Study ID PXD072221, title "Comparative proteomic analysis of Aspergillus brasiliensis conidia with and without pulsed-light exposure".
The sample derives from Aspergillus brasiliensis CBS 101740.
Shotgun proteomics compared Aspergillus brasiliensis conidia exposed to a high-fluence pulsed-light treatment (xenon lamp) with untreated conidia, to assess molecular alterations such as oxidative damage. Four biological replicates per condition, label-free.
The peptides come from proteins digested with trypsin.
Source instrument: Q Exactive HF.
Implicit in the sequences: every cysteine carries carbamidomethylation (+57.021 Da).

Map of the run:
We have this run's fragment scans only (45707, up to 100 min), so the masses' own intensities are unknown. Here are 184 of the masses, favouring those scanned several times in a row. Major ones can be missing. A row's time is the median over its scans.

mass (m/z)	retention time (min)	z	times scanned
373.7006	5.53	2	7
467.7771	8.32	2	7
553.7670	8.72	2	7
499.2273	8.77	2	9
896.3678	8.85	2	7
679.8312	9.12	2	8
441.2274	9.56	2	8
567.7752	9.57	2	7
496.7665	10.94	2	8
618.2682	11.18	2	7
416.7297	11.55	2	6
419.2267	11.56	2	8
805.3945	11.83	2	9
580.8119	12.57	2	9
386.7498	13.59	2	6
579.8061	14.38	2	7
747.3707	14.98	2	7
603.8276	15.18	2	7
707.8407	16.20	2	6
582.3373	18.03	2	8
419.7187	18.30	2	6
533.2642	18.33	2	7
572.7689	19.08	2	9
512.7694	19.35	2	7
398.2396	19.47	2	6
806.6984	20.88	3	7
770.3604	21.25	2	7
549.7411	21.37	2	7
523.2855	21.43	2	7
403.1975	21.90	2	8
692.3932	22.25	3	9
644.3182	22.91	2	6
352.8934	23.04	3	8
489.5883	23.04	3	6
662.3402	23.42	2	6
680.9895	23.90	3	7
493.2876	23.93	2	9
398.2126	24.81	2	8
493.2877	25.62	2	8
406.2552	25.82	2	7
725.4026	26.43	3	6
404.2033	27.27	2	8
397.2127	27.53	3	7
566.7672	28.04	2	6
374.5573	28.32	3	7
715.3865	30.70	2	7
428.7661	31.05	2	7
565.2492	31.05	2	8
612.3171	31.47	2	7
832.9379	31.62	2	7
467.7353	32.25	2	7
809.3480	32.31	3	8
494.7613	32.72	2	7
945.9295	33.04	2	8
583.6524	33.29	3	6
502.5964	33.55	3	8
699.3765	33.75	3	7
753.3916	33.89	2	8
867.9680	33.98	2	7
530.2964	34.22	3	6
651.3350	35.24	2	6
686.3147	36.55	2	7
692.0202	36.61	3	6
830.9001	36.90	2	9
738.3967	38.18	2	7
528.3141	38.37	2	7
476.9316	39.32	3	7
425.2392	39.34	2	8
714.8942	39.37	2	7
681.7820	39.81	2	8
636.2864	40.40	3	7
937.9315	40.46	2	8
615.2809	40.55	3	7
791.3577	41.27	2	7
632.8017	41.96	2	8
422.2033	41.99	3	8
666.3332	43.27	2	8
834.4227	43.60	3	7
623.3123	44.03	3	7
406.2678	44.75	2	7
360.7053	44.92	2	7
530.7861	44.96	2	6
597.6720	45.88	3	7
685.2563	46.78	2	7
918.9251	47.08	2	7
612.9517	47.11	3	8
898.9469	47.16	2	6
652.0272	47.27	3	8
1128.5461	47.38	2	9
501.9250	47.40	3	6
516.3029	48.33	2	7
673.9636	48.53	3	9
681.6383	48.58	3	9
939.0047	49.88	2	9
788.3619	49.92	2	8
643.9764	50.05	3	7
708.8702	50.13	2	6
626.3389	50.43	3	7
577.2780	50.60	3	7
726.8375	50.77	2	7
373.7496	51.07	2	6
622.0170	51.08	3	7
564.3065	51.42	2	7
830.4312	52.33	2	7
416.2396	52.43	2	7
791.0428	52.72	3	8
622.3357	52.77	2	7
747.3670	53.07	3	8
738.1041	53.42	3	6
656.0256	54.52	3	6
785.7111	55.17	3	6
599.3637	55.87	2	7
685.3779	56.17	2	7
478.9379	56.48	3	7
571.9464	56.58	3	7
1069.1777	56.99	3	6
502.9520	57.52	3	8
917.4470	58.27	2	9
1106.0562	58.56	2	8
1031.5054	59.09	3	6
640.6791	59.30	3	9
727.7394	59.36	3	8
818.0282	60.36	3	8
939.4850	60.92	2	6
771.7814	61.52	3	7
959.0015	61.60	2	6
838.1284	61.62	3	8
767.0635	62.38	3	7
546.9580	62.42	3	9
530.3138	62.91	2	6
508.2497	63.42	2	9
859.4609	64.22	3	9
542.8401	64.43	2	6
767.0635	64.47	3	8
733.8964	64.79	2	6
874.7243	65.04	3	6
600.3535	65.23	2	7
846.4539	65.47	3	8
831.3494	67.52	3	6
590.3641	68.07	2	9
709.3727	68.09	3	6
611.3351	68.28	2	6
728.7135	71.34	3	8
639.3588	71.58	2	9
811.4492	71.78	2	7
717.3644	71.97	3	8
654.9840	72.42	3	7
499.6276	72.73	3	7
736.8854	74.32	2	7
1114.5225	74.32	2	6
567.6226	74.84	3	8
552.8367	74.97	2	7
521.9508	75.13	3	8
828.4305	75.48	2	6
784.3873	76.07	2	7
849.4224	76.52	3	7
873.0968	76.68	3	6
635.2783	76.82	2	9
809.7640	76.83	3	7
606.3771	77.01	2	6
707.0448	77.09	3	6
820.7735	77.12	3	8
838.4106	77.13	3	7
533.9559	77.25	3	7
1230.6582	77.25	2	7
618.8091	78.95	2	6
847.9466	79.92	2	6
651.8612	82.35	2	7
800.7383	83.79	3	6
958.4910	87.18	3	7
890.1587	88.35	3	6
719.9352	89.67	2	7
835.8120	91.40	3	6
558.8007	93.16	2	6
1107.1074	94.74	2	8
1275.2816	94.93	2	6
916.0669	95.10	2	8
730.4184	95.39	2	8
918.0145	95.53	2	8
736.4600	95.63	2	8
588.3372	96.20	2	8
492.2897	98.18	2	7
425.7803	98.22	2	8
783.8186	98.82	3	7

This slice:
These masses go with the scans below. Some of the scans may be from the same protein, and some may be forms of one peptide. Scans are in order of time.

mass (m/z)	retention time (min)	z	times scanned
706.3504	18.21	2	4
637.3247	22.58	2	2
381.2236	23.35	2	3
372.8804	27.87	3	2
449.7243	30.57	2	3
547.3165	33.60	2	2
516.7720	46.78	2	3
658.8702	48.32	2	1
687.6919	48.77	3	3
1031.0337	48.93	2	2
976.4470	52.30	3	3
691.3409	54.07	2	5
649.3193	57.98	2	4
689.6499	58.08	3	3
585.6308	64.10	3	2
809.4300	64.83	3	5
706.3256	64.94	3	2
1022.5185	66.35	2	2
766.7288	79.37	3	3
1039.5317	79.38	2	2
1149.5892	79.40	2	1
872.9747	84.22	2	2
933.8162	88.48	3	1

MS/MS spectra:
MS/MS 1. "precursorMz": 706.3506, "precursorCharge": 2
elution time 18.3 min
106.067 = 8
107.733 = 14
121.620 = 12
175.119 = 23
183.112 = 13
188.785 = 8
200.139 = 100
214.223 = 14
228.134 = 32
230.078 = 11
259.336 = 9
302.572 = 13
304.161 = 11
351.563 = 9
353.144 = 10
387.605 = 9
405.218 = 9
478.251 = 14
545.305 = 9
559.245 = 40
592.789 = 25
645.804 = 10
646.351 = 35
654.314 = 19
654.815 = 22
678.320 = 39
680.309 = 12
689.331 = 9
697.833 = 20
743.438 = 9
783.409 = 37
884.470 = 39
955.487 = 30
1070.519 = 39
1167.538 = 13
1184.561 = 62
Best hit: NLNDATHTQLER
Confidence: high
From: Cholesterol oxidase (ASPBRDRAFT_204420, A0A1L9URA2)
Fragment ions:
m/z 200.139: a2
m/z 1184.561: y10
m/z 1070.519: y9
m/z 783.409: y6
m/z 646.351: y5
m/z 228.134: b2
m/z 955.487: y8
m/z 592.789: y10++
m/z 175.119: y1
m/z 697.833: prec-NH3++
m/z 478.251: y8++
m/z 1167.538: y10-NH3
m/z 304.161: y2
m/z 230.078: internal ND
m/z 545.305: y4

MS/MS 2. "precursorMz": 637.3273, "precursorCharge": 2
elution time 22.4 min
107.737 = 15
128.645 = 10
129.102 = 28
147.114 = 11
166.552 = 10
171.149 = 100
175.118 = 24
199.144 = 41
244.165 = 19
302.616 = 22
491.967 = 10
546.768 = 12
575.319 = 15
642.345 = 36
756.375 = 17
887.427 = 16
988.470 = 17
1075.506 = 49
Best hit: VVSTMNPAETPK
Confidence: high
From: Cholesterol oxidase (ASPBRDRAFT_204420, A0A1L9URA2)
Fragment ions:
m/z 171.149: a2
m/z 1075.506: y10
m/z 199.144: b2
m/z 642.345: y6
m/z 129.102: y1-H2O
m/z 244.165: y2
m/z 988.470: y9
m/z 887.427: y8
m/z 147.114: y1

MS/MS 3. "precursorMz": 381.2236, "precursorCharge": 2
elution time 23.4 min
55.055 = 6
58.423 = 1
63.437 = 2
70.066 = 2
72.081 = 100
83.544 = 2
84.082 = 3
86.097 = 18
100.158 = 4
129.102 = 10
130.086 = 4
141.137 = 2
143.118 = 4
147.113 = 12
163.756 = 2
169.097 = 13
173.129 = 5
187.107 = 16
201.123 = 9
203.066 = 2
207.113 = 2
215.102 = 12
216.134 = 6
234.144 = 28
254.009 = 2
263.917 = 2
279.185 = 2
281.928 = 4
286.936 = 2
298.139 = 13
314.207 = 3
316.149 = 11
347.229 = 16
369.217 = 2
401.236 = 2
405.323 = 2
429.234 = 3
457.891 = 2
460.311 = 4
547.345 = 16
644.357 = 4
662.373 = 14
Best hit: VDSLLSK
Confidence: high
From: Cholesterol oxidase (ASPBRDRAFT_204420, A0A1L9URA2)
Fragment ions:
m/z 72.081: imm(V)
m/z 234.144: y2
m/z 86.097: imm(L/I)
m/z 547.345: y5
m/z 347.229: y3
m/z 187.107: a2
m/z 662.373: y6
m/z 298.139: internal DSL-H2O
m/z 215.102: b2
m/z 147.113: y1
m/z 316.149: internal DSL
m/z 129.102: y1-H2O
m/z 201.123: internal SL
m/z 216.134: y2-H2O
m/z 173.129: internal SL-CO
m/z 130.086: y1-NH3
m/z 644.357: y6-H2O
m/z 460.311: y4
m/z 429.234: internal DSLL
m/z 84.082: imm(K-NH3)
m/z 314.207: internal SLL
m/z 203.066: internal DS
m/z 401.236: internal SLLS

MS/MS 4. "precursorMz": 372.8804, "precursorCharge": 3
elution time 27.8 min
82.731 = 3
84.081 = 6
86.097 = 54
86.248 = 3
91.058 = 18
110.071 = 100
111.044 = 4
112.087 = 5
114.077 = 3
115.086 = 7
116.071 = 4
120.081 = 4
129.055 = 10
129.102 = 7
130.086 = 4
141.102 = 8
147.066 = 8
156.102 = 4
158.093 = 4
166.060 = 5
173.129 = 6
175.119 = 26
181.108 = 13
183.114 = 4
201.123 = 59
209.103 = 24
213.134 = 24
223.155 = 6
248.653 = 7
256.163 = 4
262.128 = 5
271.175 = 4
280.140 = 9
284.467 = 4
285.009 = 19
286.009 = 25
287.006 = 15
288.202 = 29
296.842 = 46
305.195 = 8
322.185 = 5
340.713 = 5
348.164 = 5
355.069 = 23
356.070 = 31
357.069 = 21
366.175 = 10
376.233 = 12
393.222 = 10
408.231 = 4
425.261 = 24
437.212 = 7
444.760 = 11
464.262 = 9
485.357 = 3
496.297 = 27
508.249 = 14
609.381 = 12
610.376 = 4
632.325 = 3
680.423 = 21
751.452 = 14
Best hit: DIHAALAHIR
Confidence: high
From: Cholesterol oxidase (ASPBRDRAFT_204420, A0A1L9URA2)
Fragment ions:
m/z 110.071: imm(H)
m/z 201.123: a2
m/z 86.097: imm(L/I)
m/z 296.842: y8+++
m/z 288.202: y2
m/z 496.297: y4
m/z 175.119: y1
m/z 425.261: y3
m/z 213.134: y3++
m/z 209.103: internal HA
m/z 680.423: y6
m/z 751.452: y7
m/z 508.249: b5
m/z 181.108: internal HA-CO
m/z 609.381: y5
m/z 376.233: y7++
m/z 444.760: y8++
m/z 366.175: b3
m/z 393.222: internal IHAA
m/z 280.140: internal HAA
m/z 305.195: y5++
m/z 437.212: b4
m/z 248.653: y4++
m/z 348.164: b3-H2O
m/z 322.185: internal IHA
m/z 112.087: imm(R-NH3)
m/z 340.713: y6++
m/z 158.093: y1-NH3
m/z 256.163: internal AAL
m/z 271.175: y2-NH3
m/z 408.231: y3-NH3

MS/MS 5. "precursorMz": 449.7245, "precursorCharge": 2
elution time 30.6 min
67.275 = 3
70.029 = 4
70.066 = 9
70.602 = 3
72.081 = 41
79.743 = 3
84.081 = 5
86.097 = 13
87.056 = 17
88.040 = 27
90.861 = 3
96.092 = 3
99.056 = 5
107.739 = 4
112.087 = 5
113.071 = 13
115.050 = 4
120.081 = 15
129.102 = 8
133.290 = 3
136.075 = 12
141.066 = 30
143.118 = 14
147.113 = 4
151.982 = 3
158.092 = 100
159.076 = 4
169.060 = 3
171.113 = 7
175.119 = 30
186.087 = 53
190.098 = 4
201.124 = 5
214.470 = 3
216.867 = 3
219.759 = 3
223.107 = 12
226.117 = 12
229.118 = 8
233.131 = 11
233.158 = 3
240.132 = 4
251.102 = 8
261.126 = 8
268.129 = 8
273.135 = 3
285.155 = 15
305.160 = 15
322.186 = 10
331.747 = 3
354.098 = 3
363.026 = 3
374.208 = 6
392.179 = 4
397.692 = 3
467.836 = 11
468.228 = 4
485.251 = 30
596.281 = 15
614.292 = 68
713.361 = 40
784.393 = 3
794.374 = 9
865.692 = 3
Best hit: NAVEYFR
Confidence: high
From: Cholesterol oxidase (ASPBRDRAFT_204420, A0A1L9URA2)
Fragment ions:
m/z 158.092: a2
m/z 614.292: y4
m/z 186.087: b2
m/z 72.081: imm(V)
m/z 713.361: y5
m/z 485.251: y3
m/z 175.119: y1
m/z 87.056: a1
m/z 596.281: y4-H2O
m/z 285.155: b3
m/z 120.081: imm(F)
m/z 305.160: y2-NH3
m/z 143.118: internal AV-CO
m/z 136.075: imm(Y)
m/z 322.186: y2
m/z 268.129: b3-NH3
m/z 229.118: internal VE
m/z 171.113: internal AV
m/z 112.087: imm(R-NH3)
m/z 201.124: internal VE-CO
m/z 392.179: internal VEY
m/z 468.228: y3-NH3
m/z 169.060: b2-NH3
m/z 784.393: y6

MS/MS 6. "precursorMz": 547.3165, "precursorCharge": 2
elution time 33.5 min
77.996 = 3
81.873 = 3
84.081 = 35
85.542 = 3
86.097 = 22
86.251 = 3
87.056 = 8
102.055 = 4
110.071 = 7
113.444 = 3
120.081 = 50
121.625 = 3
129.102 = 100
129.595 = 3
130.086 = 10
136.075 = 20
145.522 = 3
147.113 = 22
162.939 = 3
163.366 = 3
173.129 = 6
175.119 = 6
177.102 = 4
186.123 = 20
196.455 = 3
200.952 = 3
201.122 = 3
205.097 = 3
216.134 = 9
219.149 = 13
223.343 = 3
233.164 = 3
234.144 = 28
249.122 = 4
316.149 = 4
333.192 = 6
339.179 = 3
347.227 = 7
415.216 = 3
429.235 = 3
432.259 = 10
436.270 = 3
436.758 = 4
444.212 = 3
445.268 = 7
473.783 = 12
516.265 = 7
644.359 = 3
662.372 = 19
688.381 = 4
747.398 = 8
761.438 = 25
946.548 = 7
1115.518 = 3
Against scan 3, the neutral mass is about 332.19 Da heavier. The peaks in common include that scan's y1, y2, y3 and y6.
Best hit: FGKVDSLLSK
Confidence: high
From: Cholesterol oxidase (ASPBRDRAFT_204420, A0A1L9URA2)
Fragment ions:
m/z 129.102: y1-H2O
m/z 120.081: imm(F)
m/z 84.081: imm(K-NH3)
m/z 234.144: y2
m/z 761.438: y7
m/z 86.097: imm(L/I)
m/z 147.113: y1
m/z 186.123: internal GK
m/z 662.372: y6
m/z 473.783: y9++
m/z 432.259: b4
m/z 130.086: y1-NH3
m/z 216.134: y2-H2O
m/z 747.398: b7
m/z 946.548: y9
m/z 445.268: y8++
m/z 347.227: y3
m/z 333.192: b3
m/z 173.129: internal SL-CO
m/z 177.102: a2
m/z 436.758: y8-NH3++
m/z 316.149: internal DSL
m/z 415.216: internal VDSL
m/z 201.122: internal SL
m/z 429.235: internal DSLL
m/z 205.097: b2
m/z 436.270: y8-H2O++
m/z 644.359: y6-H2O

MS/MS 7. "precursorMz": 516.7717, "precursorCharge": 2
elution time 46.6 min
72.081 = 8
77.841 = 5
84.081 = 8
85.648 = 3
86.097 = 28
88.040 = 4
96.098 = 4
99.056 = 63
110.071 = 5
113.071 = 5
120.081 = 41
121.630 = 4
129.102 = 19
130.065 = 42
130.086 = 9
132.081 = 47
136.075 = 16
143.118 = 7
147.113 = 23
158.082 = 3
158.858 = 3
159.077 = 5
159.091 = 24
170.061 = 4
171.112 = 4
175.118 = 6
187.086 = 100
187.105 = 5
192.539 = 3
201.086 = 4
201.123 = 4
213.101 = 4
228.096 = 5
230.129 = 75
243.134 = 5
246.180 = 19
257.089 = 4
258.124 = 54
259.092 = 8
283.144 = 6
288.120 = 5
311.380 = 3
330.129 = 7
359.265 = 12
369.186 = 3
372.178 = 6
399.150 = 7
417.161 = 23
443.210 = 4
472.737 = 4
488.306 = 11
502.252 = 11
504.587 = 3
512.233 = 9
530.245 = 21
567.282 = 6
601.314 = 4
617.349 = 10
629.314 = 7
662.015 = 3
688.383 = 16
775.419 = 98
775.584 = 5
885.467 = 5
Best hit: AWSAEELVK
Confidence: high
From: Cholesterol oxidase (ASPBRDRAFT_204420, A0A1L9URA2)
Fragment ions:
m/z 775.419: y7
m/z 230.129: a2
m/z 258.124: b2
m/z 86.097: imm(L/I)
m/z 159.091: imm(W)
m/z 147.113: y1
m/z 417.161: internal SAEE
m/z 246.180: y2
m/z 129.102: y1-H2O
m/z 688.383: y6
m/z 359.265: y3
m/z 488.306: y4
m/z 617.349: y5
m/z 130.086: y1-NH3
m/z 259.092: internal EE
m/z 72.081: imm(V)
m/z 84.081: imm(K-NH3)
m/z 330.129: internal AEE
m/z 372.178: internal EEL
m/z 243.134: internal EL
m/z 288.120: internal SAE
m/z 159.077: internal SA
m/z 443.210: internal AEEL
m/z 201.086: internal AE
m/z 472.737: y8-NH3++

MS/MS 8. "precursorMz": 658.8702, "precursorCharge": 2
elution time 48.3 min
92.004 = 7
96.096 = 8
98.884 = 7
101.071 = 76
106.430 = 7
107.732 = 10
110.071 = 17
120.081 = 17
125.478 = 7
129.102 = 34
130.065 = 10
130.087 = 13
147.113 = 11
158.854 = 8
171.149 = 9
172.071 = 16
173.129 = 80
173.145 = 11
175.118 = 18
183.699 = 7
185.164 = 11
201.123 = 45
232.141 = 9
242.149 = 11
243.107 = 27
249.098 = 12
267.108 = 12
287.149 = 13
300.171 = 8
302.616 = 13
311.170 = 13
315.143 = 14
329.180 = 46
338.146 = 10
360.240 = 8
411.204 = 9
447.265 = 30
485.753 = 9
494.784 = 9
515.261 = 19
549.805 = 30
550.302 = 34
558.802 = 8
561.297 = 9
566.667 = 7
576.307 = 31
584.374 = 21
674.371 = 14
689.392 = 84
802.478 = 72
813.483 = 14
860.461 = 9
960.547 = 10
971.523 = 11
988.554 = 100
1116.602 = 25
Best hit: SLQWLLESGRK
Confidence: high
From: Cholesterol oxidase (ASPBRDRAFT_204420, A0A1L9URA2)
Fragment ions:
m/z 988.554: y8
m/z 689.392: y6
m/z 173.129: a2
m/z 101.071: imm(Q)
m/z 802.478: y7
m/z 329.180: b3
m/z 201.123: b2
m/z 550.302: y9-NH3++
m/z 129.102: y1-H2O
m/z 576.307: y5
m/z 447.265: y4
m/z 549.805: y9-H2O++
m/z 1116.602: y9
m/z 515.261: b4
m/z 315.143: internal QW
m/z 311.170: b3-H2O
m/z 130.087: y1-NH3
m/z 287.149: internal QW-CO
m/z 242.149: internal LQ
m/z 147.113: y1
m/z 971.523: y8-NH3
m/z 494.784: y8++
m/z 300.171: internal WL
m/z 558.802: y9++
m/z 360.240: y3

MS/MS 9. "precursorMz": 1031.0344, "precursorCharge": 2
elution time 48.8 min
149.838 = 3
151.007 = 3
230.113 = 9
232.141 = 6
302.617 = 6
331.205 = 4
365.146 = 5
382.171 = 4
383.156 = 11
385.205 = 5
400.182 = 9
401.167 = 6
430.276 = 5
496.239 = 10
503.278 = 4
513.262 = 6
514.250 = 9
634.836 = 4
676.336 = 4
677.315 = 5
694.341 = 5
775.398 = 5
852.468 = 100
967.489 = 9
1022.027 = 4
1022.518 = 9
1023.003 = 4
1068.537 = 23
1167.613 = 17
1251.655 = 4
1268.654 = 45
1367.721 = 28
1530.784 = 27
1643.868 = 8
Best hit: QTSTLYVTVTDPSHTVVGR
Confidence: high
From: Cholesterol oxidase (ASPBRDRAFT_204420, A0A1L9URA2)
Fragment ions:
m/z 852.468: y8
m/z 1268.654: y12
m/z 1367.721: y13
m/z 1530.784: y14
m/z 1068.537: y10
m/z 1167.613: y11
m/z 514.250: b5-NH3
m/z 400.182: b4-H2O
m/z 967.489: y9
m/z 230.113: b2
m/z 1022.518: prec-NH3++
m/z 1643.868: y15
m/z 513.262: b5-H2O
m/z 401.167: b4-NH3
m/z 232.141: y2
m/z 677.315: b6-NH3
m/z 775.398: b7-H2O
m/z 430.276: y4
m/z 694.341: b6
m/z 1022.027: prec-H2O++
m/z 676.336: b6-H2O
m/z 331.205: y3
m/z 634.836: y12++

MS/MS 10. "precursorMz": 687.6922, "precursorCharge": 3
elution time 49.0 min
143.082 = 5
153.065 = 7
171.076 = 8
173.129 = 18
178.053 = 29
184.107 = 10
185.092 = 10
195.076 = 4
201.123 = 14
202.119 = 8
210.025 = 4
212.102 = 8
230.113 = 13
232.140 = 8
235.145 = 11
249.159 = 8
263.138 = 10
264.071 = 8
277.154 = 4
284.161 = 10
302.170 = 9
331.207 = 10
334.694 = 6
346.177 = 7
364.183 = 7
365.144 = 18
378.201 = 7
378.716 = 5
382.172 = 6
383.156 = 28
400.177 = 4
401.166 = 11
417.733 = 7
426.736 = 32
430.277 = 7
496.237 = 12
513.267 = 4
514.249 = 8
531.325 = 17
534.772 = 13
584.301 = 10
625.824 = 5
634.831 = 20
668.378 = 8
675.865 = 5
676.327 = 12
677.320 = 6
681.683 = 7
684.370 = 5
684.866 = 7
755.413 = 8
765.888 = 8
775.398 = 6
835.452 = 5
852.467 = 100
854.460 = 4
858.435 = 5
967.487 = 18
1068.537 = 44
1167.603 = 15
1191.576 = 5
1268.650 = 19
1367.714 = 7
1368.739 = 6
Same neutral mass as scan 9, at another charge and at about the same time. The peaks in common include that scan's y4, y8, y9, y10, y11, y12, y12++ and y13.
Best hit: QTSTLYVTVTDPSHTVVGR
Confidence: high
From: Cholesterol oxidase (ASPBRDRAFT_204420, A0A1L9URA2)
Fragment ions:
m/z 852.467: y8
m/z 1068.537: y10
m/z 426.736: y8++
m/z 634.831: y12++
m/z 1268.650: y12
m/z 173.129: internal VT-CO
m/z 967.487: y9
m/z 531.325: y5
m/z 1167.603: y11
m/z 201.123: internal VT
m/z 534.772: y10++
m/z 230.113: b2
m/z 676.327: b6-H2O
m/z 401.166: b4-NH3
m/z 235.145: internal YV-CO
m/z 584.301: y11++
m/z 263.138: internal YV
m/z 185.092: internal PS
m/z 284.161: internal STL-H2O
m/z 331.207: y3
m/z 302.170: internal STL
m/z 755.413: y7
m/z 668.378: y6
m/z 514.249: b5-NH3
m/z 212.102: b2-H2O
m/z 249.159: internal LY-CO
m/z 202.119: a2
m/z 232.140: y2
m/z 681.683: prec-H2O+++
m/z 417.733: y8-H2O++
m/z 346.177: internal YVT-H2O
m/z 1367.714: y13
m/z 378.201: internal TLY
m/z 364.183: internal YVT
m/z 684.866: y13++ isotope
m/z 430.277: y4
m/z 677.320: b6-NH3
m/z 334.694: y6++
m/z 775.398: b7-H2O
m/z 835.452: y8-NH3
m/z 1191.576: b11-H2O
m/z 625.824: y12-H2O++
m/z 684.370: y13++
m/z 277.154: internal LY
m/z 513.267: b5-H2O
m/z 400.177: b4-H2O

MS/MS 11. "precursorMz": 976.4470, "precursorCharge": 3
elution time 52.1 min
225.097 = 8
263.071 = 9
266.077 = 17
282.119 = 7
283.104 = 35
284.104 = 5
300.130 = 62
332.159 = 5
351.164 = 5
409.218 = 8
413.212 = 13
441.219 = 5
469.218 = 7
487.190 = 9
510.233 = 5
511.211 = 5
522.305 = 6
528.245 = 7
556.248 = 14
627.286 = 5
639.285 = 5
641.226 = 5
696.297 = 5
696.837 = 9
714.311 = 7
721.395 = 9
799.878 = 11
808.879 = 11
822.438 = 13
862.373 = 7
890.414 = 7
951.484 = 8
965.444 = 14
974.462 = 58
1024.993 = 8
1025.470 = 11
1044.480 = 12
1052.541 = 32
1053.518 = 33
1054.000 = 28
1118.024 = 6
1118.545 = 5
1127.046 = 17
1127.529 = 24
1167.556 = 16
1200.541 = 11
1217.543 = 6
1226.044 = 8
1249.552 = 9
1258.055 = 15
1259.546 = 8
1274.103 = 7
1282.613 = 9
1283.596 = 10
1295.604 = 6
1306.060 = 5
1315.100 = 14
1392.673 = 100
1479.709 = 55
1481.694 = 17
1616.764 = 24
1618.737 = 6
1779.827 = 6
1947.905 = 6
Best hit: NGQLDM[Oxidation]FGTPAYHSPQDTETAQLAYR
Confidence: high
From: Cholesterol oxidase (ASPBRDRAFT_204420, A0A1L9URA2)
Fragment ions:
m/z 1392.673: y12
m/z 300.130: b3
m/z 974.462: y17++
m/z 1479.709: y13
m/z 283.104: b3-NH3
m/z 1053.518: y19++
m/z 1052.541: y9
m/z 1616.764: y14
m/z 1127.046: y20++
m/z 1167.556: y10
m/z 1258.055: y22++
m/z 556.248: internal PAYHS
m/z 965.444: y17-H2O++
m/z 822.438: y7
m/z 413.212: b4
m/z 1044.480: y19-H2O++
m/z 1200.541: y21++
m/z 808.879: y14++
m/z 799.878: y14-H2O++
m/z 696.837: y12++
m/z 721.395: y6
m/z 1249.552: y22-NH3++
m/z 951.484: y8
m/z 225.097: internal HS
m/z 1024.993: y18++
m/z 409.218: y3
m/z 890.414: y15++
m/z 282.119: b3-H2O
m/z 469.218: internal PAYH
m/z 528.245: b5
m/z 1947.905: y17
m/z 1118.024: y20-H2O++
m/z 1295.604: y11
m/z 1779.827: y15
m/z 522.305: y4
m/z 510.233: b5-H2O
m/z 511.211: b5-NH3
m/z 332.159: internal PAY

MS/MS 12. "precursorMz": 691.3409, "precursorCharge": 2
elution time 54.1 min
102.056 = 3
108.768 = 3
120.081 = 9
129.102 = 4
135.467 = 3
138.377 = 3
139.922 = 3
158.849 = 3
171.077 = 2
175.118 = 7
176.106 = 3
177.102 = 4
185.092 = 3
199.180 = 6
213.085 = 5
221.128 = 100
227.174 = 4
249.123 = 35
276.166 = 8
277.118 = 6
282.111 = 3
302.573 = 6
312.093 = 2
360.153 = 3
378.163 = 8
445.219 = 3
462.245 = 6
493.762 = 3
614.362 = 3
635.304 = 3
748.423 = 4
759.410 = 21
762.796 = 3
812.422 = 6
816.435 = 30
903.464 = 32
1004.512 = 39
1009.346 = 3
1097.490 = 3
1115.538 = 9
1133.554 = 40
Best hit: TFETSGPSLWTR
Confidence: high
From: Cholesterol oxidase (ASPBRDRAFT_204420, A0A1L9URA2)
Fragment ions:
m/z 221.128: a2
m/z 1133.554: y10
m/z 1004.512: y9
m/z 249.123: b2
m/z 903.464: y8
m/z 816.435: y7
m/z 759.410: y6
m/z 120.081: imm(F)
m/z 1115.538: y10-H2O
m/z 378.163: b3
m/z 276.166: y2
m/z 175.118: y1
m/z 462.245: y3
m/z 277.118: internal FE
m/z 360.153: b3-H2O
m/z 102.056: imm(E)
m/z 445.219: y3-NH3
m/z 185.092: internal PS

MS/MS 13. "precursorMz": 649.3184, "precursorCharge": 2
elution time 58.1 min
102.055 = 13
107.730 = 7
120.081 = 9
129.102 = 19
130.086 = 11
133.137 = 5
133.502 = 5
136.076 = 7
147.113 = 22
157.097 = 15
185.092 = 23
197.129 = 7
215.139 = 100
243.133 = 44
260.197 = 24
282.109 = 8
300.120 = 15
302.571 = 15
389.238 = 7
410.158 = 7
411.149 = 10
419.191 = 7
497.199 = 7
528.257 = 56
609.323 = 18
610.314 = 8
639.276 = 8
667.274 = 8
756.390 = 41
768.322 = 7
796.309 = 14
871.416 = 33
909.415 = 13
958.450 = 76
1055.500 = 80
Best hit: IEPSDFGYELK
Confidence: high
From: Cholesterol oxidase (ASPBRDRAFT_204420, A0A1L9URA2)
Fragment ions:
m/z 215.139: a2
m/z 1055.500: y9
m/z 958.450: y8
m/z 528.257: y9++
m/z 243.133: b2
m/z 756.390: y6
m/z 871.416: y7
m/z 260.197: y2
m/z 185.092: internal PS
m/z 147.113: y1
m/z 129.102: y1-H2O
m/z 609.323: y5
m/z 300.120: internal PSD
m/z 157.097: internal PS-CO
m/z 102.055: imm(E)
m/z 130.086: y1-NH3
m/z 120.081: imm(F)
m/z 282.109: internal PSD-H2O
m/z 667.274: internal PSDFGY
m/z 389.238: y3
m/z 497.199: internal FGYE
m/z 136.076: imm(Y)

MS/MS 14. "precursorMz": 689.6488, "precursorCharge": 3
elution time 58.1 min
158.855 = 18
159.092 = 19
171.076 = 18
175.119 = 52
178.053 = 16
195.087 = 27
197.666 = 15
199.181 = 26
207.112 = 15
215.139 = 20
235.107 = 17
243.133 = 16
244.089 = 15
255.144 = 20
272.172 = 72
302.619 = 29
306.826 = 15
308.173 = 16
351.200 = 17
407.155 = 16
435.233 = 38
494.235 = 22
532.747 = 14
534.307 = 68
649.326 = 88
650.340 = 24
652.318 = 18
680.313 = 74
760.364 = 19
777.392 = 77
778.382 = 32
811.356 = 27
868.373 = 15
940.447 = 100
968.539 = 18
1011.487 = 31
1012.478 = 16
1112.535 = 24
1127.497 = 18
Best hit: GHLDAWMGSTAYQDVYPR
Confidence: high
From: Cholesterol oxidase (ASPBRDRAFT_204420, A0A1L9URA2)
Fragment ions:
m/z 940.447: y7
m/z 649.326: y5
m/z 777.392: y6
m/z 680.313: b6
m/z 272.172: y2
m/z 534.307: y4
m/z 175.119: y1
m/z 435.233: y3
m/z 1011.487: y8
m/z 195.087: b2
m/z 811.356: b7
m/z 1112.535: y9
m/z 494.235: b5
m/z 255.144: y2-NH3
m/z 760.364: y6-NH3
m/z 159.092: imm(W)
m/z 652.318: a6
m/z 1127.497: b11
m/z 235.107: internal AY
m/z 407.155: internal YQD
m/z 308.173: b3
m/z 868.373: b8
m/z 207.112: internal AY-CO

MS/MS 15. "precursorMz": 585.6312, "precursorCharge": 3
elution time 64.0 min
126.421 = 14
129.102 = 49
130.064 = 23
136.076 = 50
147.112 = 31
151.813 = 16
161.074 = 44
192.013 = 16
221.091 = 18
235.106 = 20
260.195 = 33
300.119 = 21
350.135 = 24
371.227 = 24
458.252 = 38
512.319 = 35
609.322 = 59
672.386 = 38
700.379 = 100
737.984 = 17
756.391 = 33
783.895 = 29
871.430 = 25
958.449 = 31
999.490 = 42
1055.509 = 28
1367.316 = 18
Relative to scan 13, this peptide measures about 457.25 Da heavier. Shared peaks include that scan's y1, y2, y5, y6, y8 and y9. Moved by the same mass: that scan's b2 to 700.379 (b6 here).
Best hit: GMLRIEPSDFGYELK
Confidence: high
From: Cholesterol oxidase (ASPBRDRAFT_204420, A0A1L9URA2)
Fragment ions:
m/z 700.379: b6
m/z 609.322: y5
m/z 136.076: imm(Y)
m/z 129.102: y1-H2O
m/z 161.074: a2
m/z 999.490: b9
m/z 672.386: a6
m/z 458.252: b4
m/z 512.319: internal LRIE
m/z 260.195: y2
m/z 756.391: y6
m/z 147.112: y1
m/z 958.449: y8
m/z 1055.509: y9
m/z 350.135: internal SDF
m/z 371.227: y3-H2O
m/z 300.119: internal PSD
m/z 221.091: internal GY

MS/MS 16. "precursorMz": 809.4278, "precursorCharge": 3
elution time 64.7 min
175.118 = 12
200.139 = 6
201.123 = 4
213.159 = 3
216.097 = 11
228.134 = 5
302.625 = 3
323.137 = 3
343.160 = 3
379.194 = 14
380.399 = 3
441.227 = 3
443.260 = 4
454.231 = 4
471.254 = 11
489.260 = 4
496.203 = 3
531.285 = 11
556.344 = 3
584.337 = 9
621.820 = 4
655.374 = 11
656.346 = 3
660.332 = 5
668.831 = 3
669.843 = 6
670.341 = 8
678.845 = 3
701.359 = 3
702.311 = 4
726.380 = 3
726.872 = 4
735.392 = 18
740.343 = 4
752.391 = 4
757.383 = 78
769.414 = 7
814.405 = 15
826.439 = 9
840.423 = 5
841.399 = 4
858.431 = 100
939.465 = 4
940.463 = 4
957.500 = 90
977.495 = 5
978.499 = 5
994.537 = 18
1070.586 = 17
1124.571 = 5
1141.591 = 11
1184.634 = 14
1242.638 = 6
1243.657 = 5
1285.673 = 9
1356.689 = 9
Best hit: KENVLANGPAFTNLVTPENLER
Confidence: high
From: Cholesterol oxidase (ASPBRDRAFT_204420, A0A1L9URA2)
Fragment ions:
m/z 858.431: y7
m/z 957.500: y8
m/z 757.383: y6
m/z 994.537: b10
m/z 735.392: b14++
m/z 1070.586: y9
m/z 379.194: y6++
m/z 1184.634: y10
m/z 175.118: y1
m/z 471.254: b4
m/z 655.374: b6
m/z 1141.591: b11
m/z 216.097: internal TN
m/z 531.285: y4
m/z 584.337: b5
m/z 1356.689: b13
m/z 1285.673: y11
m/z 826.439: b8
m/z 670.341: b13-NH3++
m/z 769.414: b7
m/z 1242.638: b12
m/z 669.843: b13-H2O++
m/z 200.139: internal NL-CO
m/z 978.499: y18++
m/z 228.134: internal NL
m/z 660.332: y5
m/z 977.495: b10-NH3
m/z 1124.571: b11-NH3
m/z 840.423: y7-H2O
m/z 489.260: b10-NH3++
m/z 621.820: b12++
m/z 201.123: internal VT
m/z 940.463: y8-NH3
m/z 841.399: y7-NH3
m/z 752.391: y13++
m/z 454.231: b4-NH3
m/z 740.343: y6-NH3
m/z 726.872: b14-NH3++
m/z 443.260: a4
m/z 213.159: internal VL
m/z 678.845: b13++
m/z 726.380: b14-H2O++
m/z 556.344: a5
m/z 343.160: internal ENV

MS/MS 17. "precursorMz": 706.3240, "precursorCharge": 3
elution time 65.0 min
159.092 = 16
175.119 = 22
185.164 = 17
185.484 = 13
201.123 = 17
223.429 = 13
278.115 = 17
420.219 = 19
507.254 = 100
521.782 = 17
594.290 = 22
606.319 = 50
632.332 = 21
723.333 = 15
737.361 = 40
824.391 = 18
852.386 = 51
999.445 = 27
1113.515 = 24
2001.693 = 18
Best hit: QPDTANLTYNFDMVSTSGR
Confidence: fairly high
From: Cholesterol oxidase (ASPBRDRAFT_204420, A0A1L9URA2)
Fragment ions:
m/z 507.254: y5
m/z 852.386: y8
m/z 606.319: y6
m/z 737.361: y7
m/z 999.445: y9
m/z 175.119: y1
m/z 420.219: y4
m/z 278.115: internal YN
m/z 723.333: b7-NH3

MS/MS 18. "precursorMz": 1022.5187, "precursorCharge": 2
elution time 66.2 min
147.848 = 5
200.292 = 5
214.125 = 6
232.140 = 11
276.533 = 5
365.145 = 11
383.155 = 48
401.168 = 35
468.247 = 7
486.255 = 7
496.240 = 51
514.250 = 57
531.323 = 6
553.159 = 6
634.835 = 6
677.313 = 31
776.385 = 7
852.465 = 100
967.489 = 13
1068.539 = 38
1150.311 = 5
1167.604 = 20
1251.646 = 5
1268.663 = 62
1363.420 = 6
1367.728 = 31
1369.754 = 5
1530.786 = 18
Relative to scan 9, this peptide measures about 17.03 Da lighter. Shared peaks include that scan's y8, y9, y10, y11, y12, y12++, y13 and y14. Shifted by that mass: scan 9's b6 to 677.313.
Best hit: [Gln->pyro-Glu]-QTSTLYVTVTDPSHTVVGR
Confidence: high
From: Cholesterol oxidase (ASPBRDRAFT_204420, A0A1L9URA2)
Fragment ions:
m/z 852.465: y8
m/z 1268.663: y12
m/z 514.250: b5
m/z 496.240: b5-H2O
m/z 383.155: b4-H2O
m/z 1068.539: y10
m/z 401.168: b4
m/z 1367.728: y13
m/z 677.313: b6
m/z 1167.604: y11
m/z 1530.786: y14
m/z 967.489: y9
m/z 232.140: y2
m/z 776.385: b7
m/z 486.255: a5
m/z 634.835: y12++
m/z 531.323: y5
m/z 1251.646: y12-NH3

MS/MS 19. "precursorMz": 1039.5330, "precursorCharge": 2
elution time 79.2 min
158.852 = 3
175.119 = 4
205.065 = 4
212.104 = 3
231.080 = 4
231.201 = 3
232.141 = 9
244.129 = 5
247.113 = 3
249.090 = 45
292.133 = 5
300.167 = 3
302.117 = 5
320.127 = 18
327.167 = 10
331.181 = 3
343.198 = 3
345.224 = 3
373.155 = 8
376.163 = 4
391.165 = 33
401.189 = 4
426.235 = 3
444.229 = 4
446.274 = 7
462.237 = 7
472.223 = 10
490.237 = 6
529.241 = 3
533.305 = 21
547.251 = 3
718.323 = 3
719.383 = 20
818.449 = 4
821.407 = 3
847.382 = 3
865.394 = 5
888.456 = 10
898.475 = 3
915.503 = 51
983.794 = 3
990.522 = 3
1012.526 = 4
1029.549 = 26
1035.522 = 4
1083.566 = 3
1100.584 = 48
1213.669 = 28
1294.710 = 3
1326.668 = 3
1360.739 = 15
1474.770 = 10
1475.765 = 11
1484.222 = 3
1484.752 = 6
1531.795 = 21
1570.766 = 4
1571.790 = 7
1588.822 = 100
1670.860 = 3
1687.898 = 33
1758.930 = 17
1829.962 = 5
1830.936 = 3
Best hit: M[Oxidation]TAAVGGNFIANPVWSTLGR
Confidence: high
From: Cholesterol oxidase (ASPBRDRAFT_204420, A0A1L9URA2)
Fragment ions:
m/z 1588.822: y15
m/z 915.503: y8
m/z 1100.584: y10
m/z 249.090: b2
m/z 1687.898: y16
m/z 391.165: b4
m/z 1213.669: y11
m/z 1029.549: y9
m/z 1531.795: y14
m/z 533.305: y5
m/z 719.383: y6
m/z 320.127: b3
m/z 1758.930: y17
m/z 1360.739: y12
m/z 1475.765: y13 isotope
m/z 472.223: b5-H2O
m/z 1474.770: y13
m/z 327.167: b4-CH4SO
m/z 232.141: y2
m/z 373.155: b4-H2O
m/z 1571.790: y15-NH3
m/z 446.274: y4
m/z 462.237: a5
m/z 490.237: b5
m/z 292.133: a3
m/z 302.117: b3-H2O
m/z 1829.962: y18
m/z 865.394: b9
m/z 244.129: internal TAA
m/z 175.119: y1
m/z 231.080: b2-H2O
m/z 1012.526: y9-NH3
m/z 376.163: internal GGNF
m/z 818.449: y7
m/z 345.224: y3
m/z 529.241: b6-H2O
m/z 343.198: internal TAAV
m/z 1670.860: y16-NH3
m/z 898.475: y8-NH3
m/z 547.251: b6
m/z 212.104: internal NP
m/z 718.323: b8
m/z 426.235: b5-CH4SO
m/z 1083.566: y10-NH3
m/z 847.382: b9-H2O

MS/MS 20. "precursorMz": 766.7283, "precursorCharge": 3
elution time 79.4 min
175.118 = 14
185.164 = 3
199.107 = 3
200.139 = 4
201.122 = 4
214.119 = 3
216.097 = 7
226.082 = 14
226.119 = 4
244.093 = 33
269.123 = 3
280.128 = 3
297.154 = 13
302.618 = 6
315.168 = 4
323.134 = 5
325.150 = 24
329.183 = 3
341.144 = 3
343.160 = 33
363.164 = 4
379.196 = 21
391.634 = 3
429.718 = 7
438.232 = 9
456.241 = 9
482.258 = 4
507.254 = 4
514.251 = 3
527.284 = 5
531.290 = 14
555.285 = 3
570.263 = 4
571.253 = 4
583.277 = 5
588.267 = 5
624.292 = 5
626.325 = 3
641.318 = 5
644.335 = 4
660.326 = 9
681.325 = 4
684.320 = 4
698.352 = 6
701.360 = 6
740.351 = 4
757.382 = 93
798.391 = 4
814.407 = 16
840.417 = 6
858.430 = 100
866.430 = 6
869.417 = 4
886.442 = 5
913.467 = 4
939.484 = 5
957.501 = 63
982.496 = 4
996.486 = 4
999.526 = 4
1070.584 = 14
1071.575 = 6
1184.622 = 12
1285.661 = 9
Relative to scan 16, the neutral mass is about 128.10 Da lighter. The peaks in common include that scan's y5, y6, y6++, y7, y8, y9, y10 and y11. Shifted by that mass: that scan's b4 to 343.160 (b3 here), b5 to 456.241 (b4 here), b6 to 527.284 (b5 here), b7 to 641.318 (b6 here), b8 to 698.352 (b7 here).
Best hit: ENVLANGPAFTNLVTPENLER
Confidence: high
From: Cholesterol oxidase (ASPBRDRAFT_204420, A0A1L9URA2)
Fragment ions:
m/z 858.430: y7
m/z 757.382: y6
m/z 957.501: y8
m/z 343.160: b3
m/z 244.093: b2
m/z 325.150: b3-H2O
m/z 379.196: y6++
m/z 226.082: b2-H2O
m/z 1070.584: y9
m/z 531.290: y4
m/z 175.118: y1
m/z 1184.622: y10
m/z 438.232: b4-H2O
m/z 660.326: y5
m/z 456.241: b4
m/z 1285.661: y11
m/z 429.718: y7++
m/z 216.097: a2
m/z 698.352: b7
m/z 840.417: y7-H2O
m/z 866.430: b9
m/z 886.442: y16++
m/z 527.284: b5
m/z 641.318: b6
m/z 939.484: y8-H2O
m/z 624.292: b6-NH3
m/z 323.134: internal PEN-H2O
m/z 996.486: b10-NH3
m/z 644.335: internal PAFTNL
m/z 201.122: internal VT
m/z 740.351: y6-NH3
m/z 681.325: b7-NH3
m/z 315.168: a3
m/z 913.467: y17-NH3++
m/z 226.119: internal GPA
m/z 363.164: internal FTN
m/z 214.119: internal NV
m/z 329.183: internal TNL
m/z 199.107: internal TP
m/z 269.123: internal NGP
m/z 341.144: internal PEN

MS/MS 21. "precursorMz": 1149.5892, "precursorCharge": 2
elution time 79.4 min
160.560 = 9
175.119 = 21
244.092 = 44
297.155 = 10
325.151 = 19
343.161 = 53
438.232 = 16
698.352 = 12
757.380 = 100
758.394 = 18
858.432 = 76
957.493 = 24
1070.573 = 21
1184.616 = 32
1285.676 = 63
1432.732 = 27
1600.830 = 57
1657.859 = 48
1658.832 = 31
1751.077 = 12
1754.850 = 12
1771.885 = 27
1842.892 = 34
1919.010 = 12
Same neutral mass as scan 20, at another charge and at about the same time. Recurring here: that scan's b7, y1, y6, y7, y8, y9, y10 and y11.
Best hit: ENVLANGPAFTNLVTPENLER
Confidence: high
From: Cholesterol oxidase (ASPBRDRAFT_204420, A0A1L9URA2)
Fragment ions:
m/z 757.380: y6
m/z 858.432: y7
m/z 1285.676: y11
m/z 1600.830: y14
m/z 343.161: b3
m/z 1657.859: y15
m/z 244.092: b2
m/z 1184.616: y10
m/z 1771.885: y16
m/z 1432.732: y12
m/z 957.493: y8
m/z 1070.573: y9
m/z 175.119: y1
m/z 325.151: b3-H2O
m/z 438.232: b4-H2O
m/z 698.352: b7
m/z 1754.850: y16-NH3

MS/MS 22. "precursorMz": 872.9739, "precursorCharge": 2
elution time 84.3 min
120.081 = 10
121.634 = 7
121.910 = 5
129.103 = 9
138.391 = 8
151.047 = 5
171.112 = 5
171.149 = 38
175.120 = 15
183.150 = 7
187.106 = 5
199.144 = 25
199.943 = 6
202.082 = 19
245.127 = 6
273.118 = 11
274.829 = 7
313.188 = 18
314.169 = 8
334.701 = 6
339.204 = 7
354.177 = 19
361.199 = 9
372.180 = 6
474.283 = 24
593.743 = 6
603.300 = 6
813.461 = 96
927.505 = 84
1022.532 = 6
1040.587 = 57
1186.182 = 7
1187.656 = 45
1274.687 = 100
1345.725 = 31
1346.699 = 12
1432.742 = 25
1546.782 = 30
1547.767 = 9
Best hit: VVNSASFLNPLELWR
Confidence: high
From: Cholesterol oxidase (ASPBRDRAFT_204420, A0A1L9URA2)
Fragment ions:
m/z 1274.687: y10
m/z 813.461: y6
m/z 927.505: y7
m/z 1040.587: y8
m/z 1187.656: y9
m/z 171.149: a2
m/z 1345.725: y11
m/z 1546.782: y13
m/z 199.144: b2
m/z 1432.742: y12
m/z 474.283: y3
m/z 202.082: internal NS
m/z 313.188: b3
m/z 175.120: y1
m/z 273.118: internal NSA
m/z 120.081: imm(F)
m/z 361.199: y2

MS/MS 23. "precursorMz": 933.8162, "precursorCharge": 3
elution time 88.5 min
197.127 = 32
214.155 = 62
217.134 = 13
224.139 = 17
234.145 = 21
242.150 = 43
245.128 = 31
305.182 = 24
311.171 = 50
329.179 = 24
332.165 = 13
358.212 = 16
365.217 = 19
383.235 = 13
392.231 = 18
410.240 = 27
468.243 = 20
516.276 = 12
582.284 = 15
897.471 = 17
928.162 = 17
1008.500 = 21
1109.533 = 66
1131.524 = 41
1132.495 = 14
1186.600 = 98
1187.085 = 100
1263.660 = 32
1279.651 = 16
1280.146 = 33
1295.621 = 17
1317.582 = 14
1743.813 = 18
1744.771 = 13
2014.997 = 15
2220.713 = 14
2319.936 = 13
Best hit: none found

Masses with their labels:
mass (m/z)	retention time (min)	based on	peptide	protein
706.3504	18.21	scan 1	NLNDATHTQLER	Cholesterol oxidase (A0A1L9URA2)
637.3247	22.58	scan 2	VVSTMNPAETPK	Cholesterol oxidase (A0A1L9URA2)
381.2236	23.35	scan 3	VDSLLSK	Cholesterol oxidase (A0A1L9URA2)
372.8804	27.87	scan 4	DIHAALAHIR	Cholesterol oxidase (A0A1L9URA2)
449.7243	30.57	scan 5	NAVEYFR	Cholesterol oxidase (A0A1L9URA2)
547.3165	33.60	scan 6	FGKVDSLLSK	Cholesterol oxidase (A0A1L9URA2)
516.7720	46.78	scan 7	AWSAEELVK	Cholesterol oxidase (A0A1L9URA2)
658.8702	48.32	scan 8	SLQWLLESGRK	Cholesterol oxidase (A0A1L9URA2)
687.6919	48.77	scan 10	QTSTLYVTVTDPSHTVVGR	Cholesterol oxidase (A0A1L9URA2)
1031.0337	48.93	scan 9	QTSTLYVTVTDPSHTVVGR	Cholesterol oxidase (A0A1L9URA2)
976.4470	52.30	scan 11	NGQLDM[Oxidation]FGTPAYHSPQDTETAQLAYR	Cholesterol oxidase (A0A1L9URA2)
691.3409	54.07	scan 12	TFETSGPSLWTR	Cholesterol oxidase (A0A1L9URA2)
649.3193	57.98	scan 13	IEPSDFGYELK	Cholesterol oxidase (A0A1L9URA2)
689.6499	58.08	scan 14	GHLDAWMGSTAYQDVYPR	Cholesterol oxidase (A0A1L9URA2)
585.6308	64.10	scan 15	GMLRIEPSDFGYELK	Cholesterol oxidase (A0A1L9URA2)
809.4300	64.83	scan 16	KENVLANGPAFTNLVTPENLER	Cholesterol oxidase (A0A1L9URA2)
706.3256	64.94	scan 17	QPDTANLTYNFDMVSTSGR	Cholesterol oxidase (A0A1L9URA2)
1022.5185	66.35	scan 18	[Gln->pyro-Glu]-QTSTLYVTVTDPSHTVVGR	Cholesterol oxidase (A0A1L9URA2)
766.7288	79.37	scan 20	ENVLANGPAFTNLVTPENLER	Cholesterol oxidase (A0A1L9URA2)
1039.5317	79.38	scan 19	M[Oxidation]TAAVGGNFIANPVWSTLGR	Cholesterol oxidase (A0A1L9URA2)
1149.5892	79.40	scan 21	ENVLANGPAFTNLVTPENLER	Cholesterol oxidase (A0A1L9URA2)
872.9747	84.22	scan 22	VVNSASFLNPLELWR	Cholesterol oxidase (A0A1L9URA2)
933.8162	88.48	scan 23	unlabelled	-

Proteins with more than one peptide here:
- Scans 1, 2, 3, 4, 5, 6, 7, 8, 9, 10, 11, 12, 13, 14, 15, 16, 17, 18, 19, 20, 21 and 22: 19 peptides of Cholesterol oxidase (ASPBRDRAFT_204420, A0A1L9URA2). These scans cover residues 577-596, 683-708, 761-769, 806-824, 833-893, 991-997, 1028-1037, 1039-1050, 1091-1100, 1165-1176, 1185-1216 and 1263-1280 of its 1305 residues.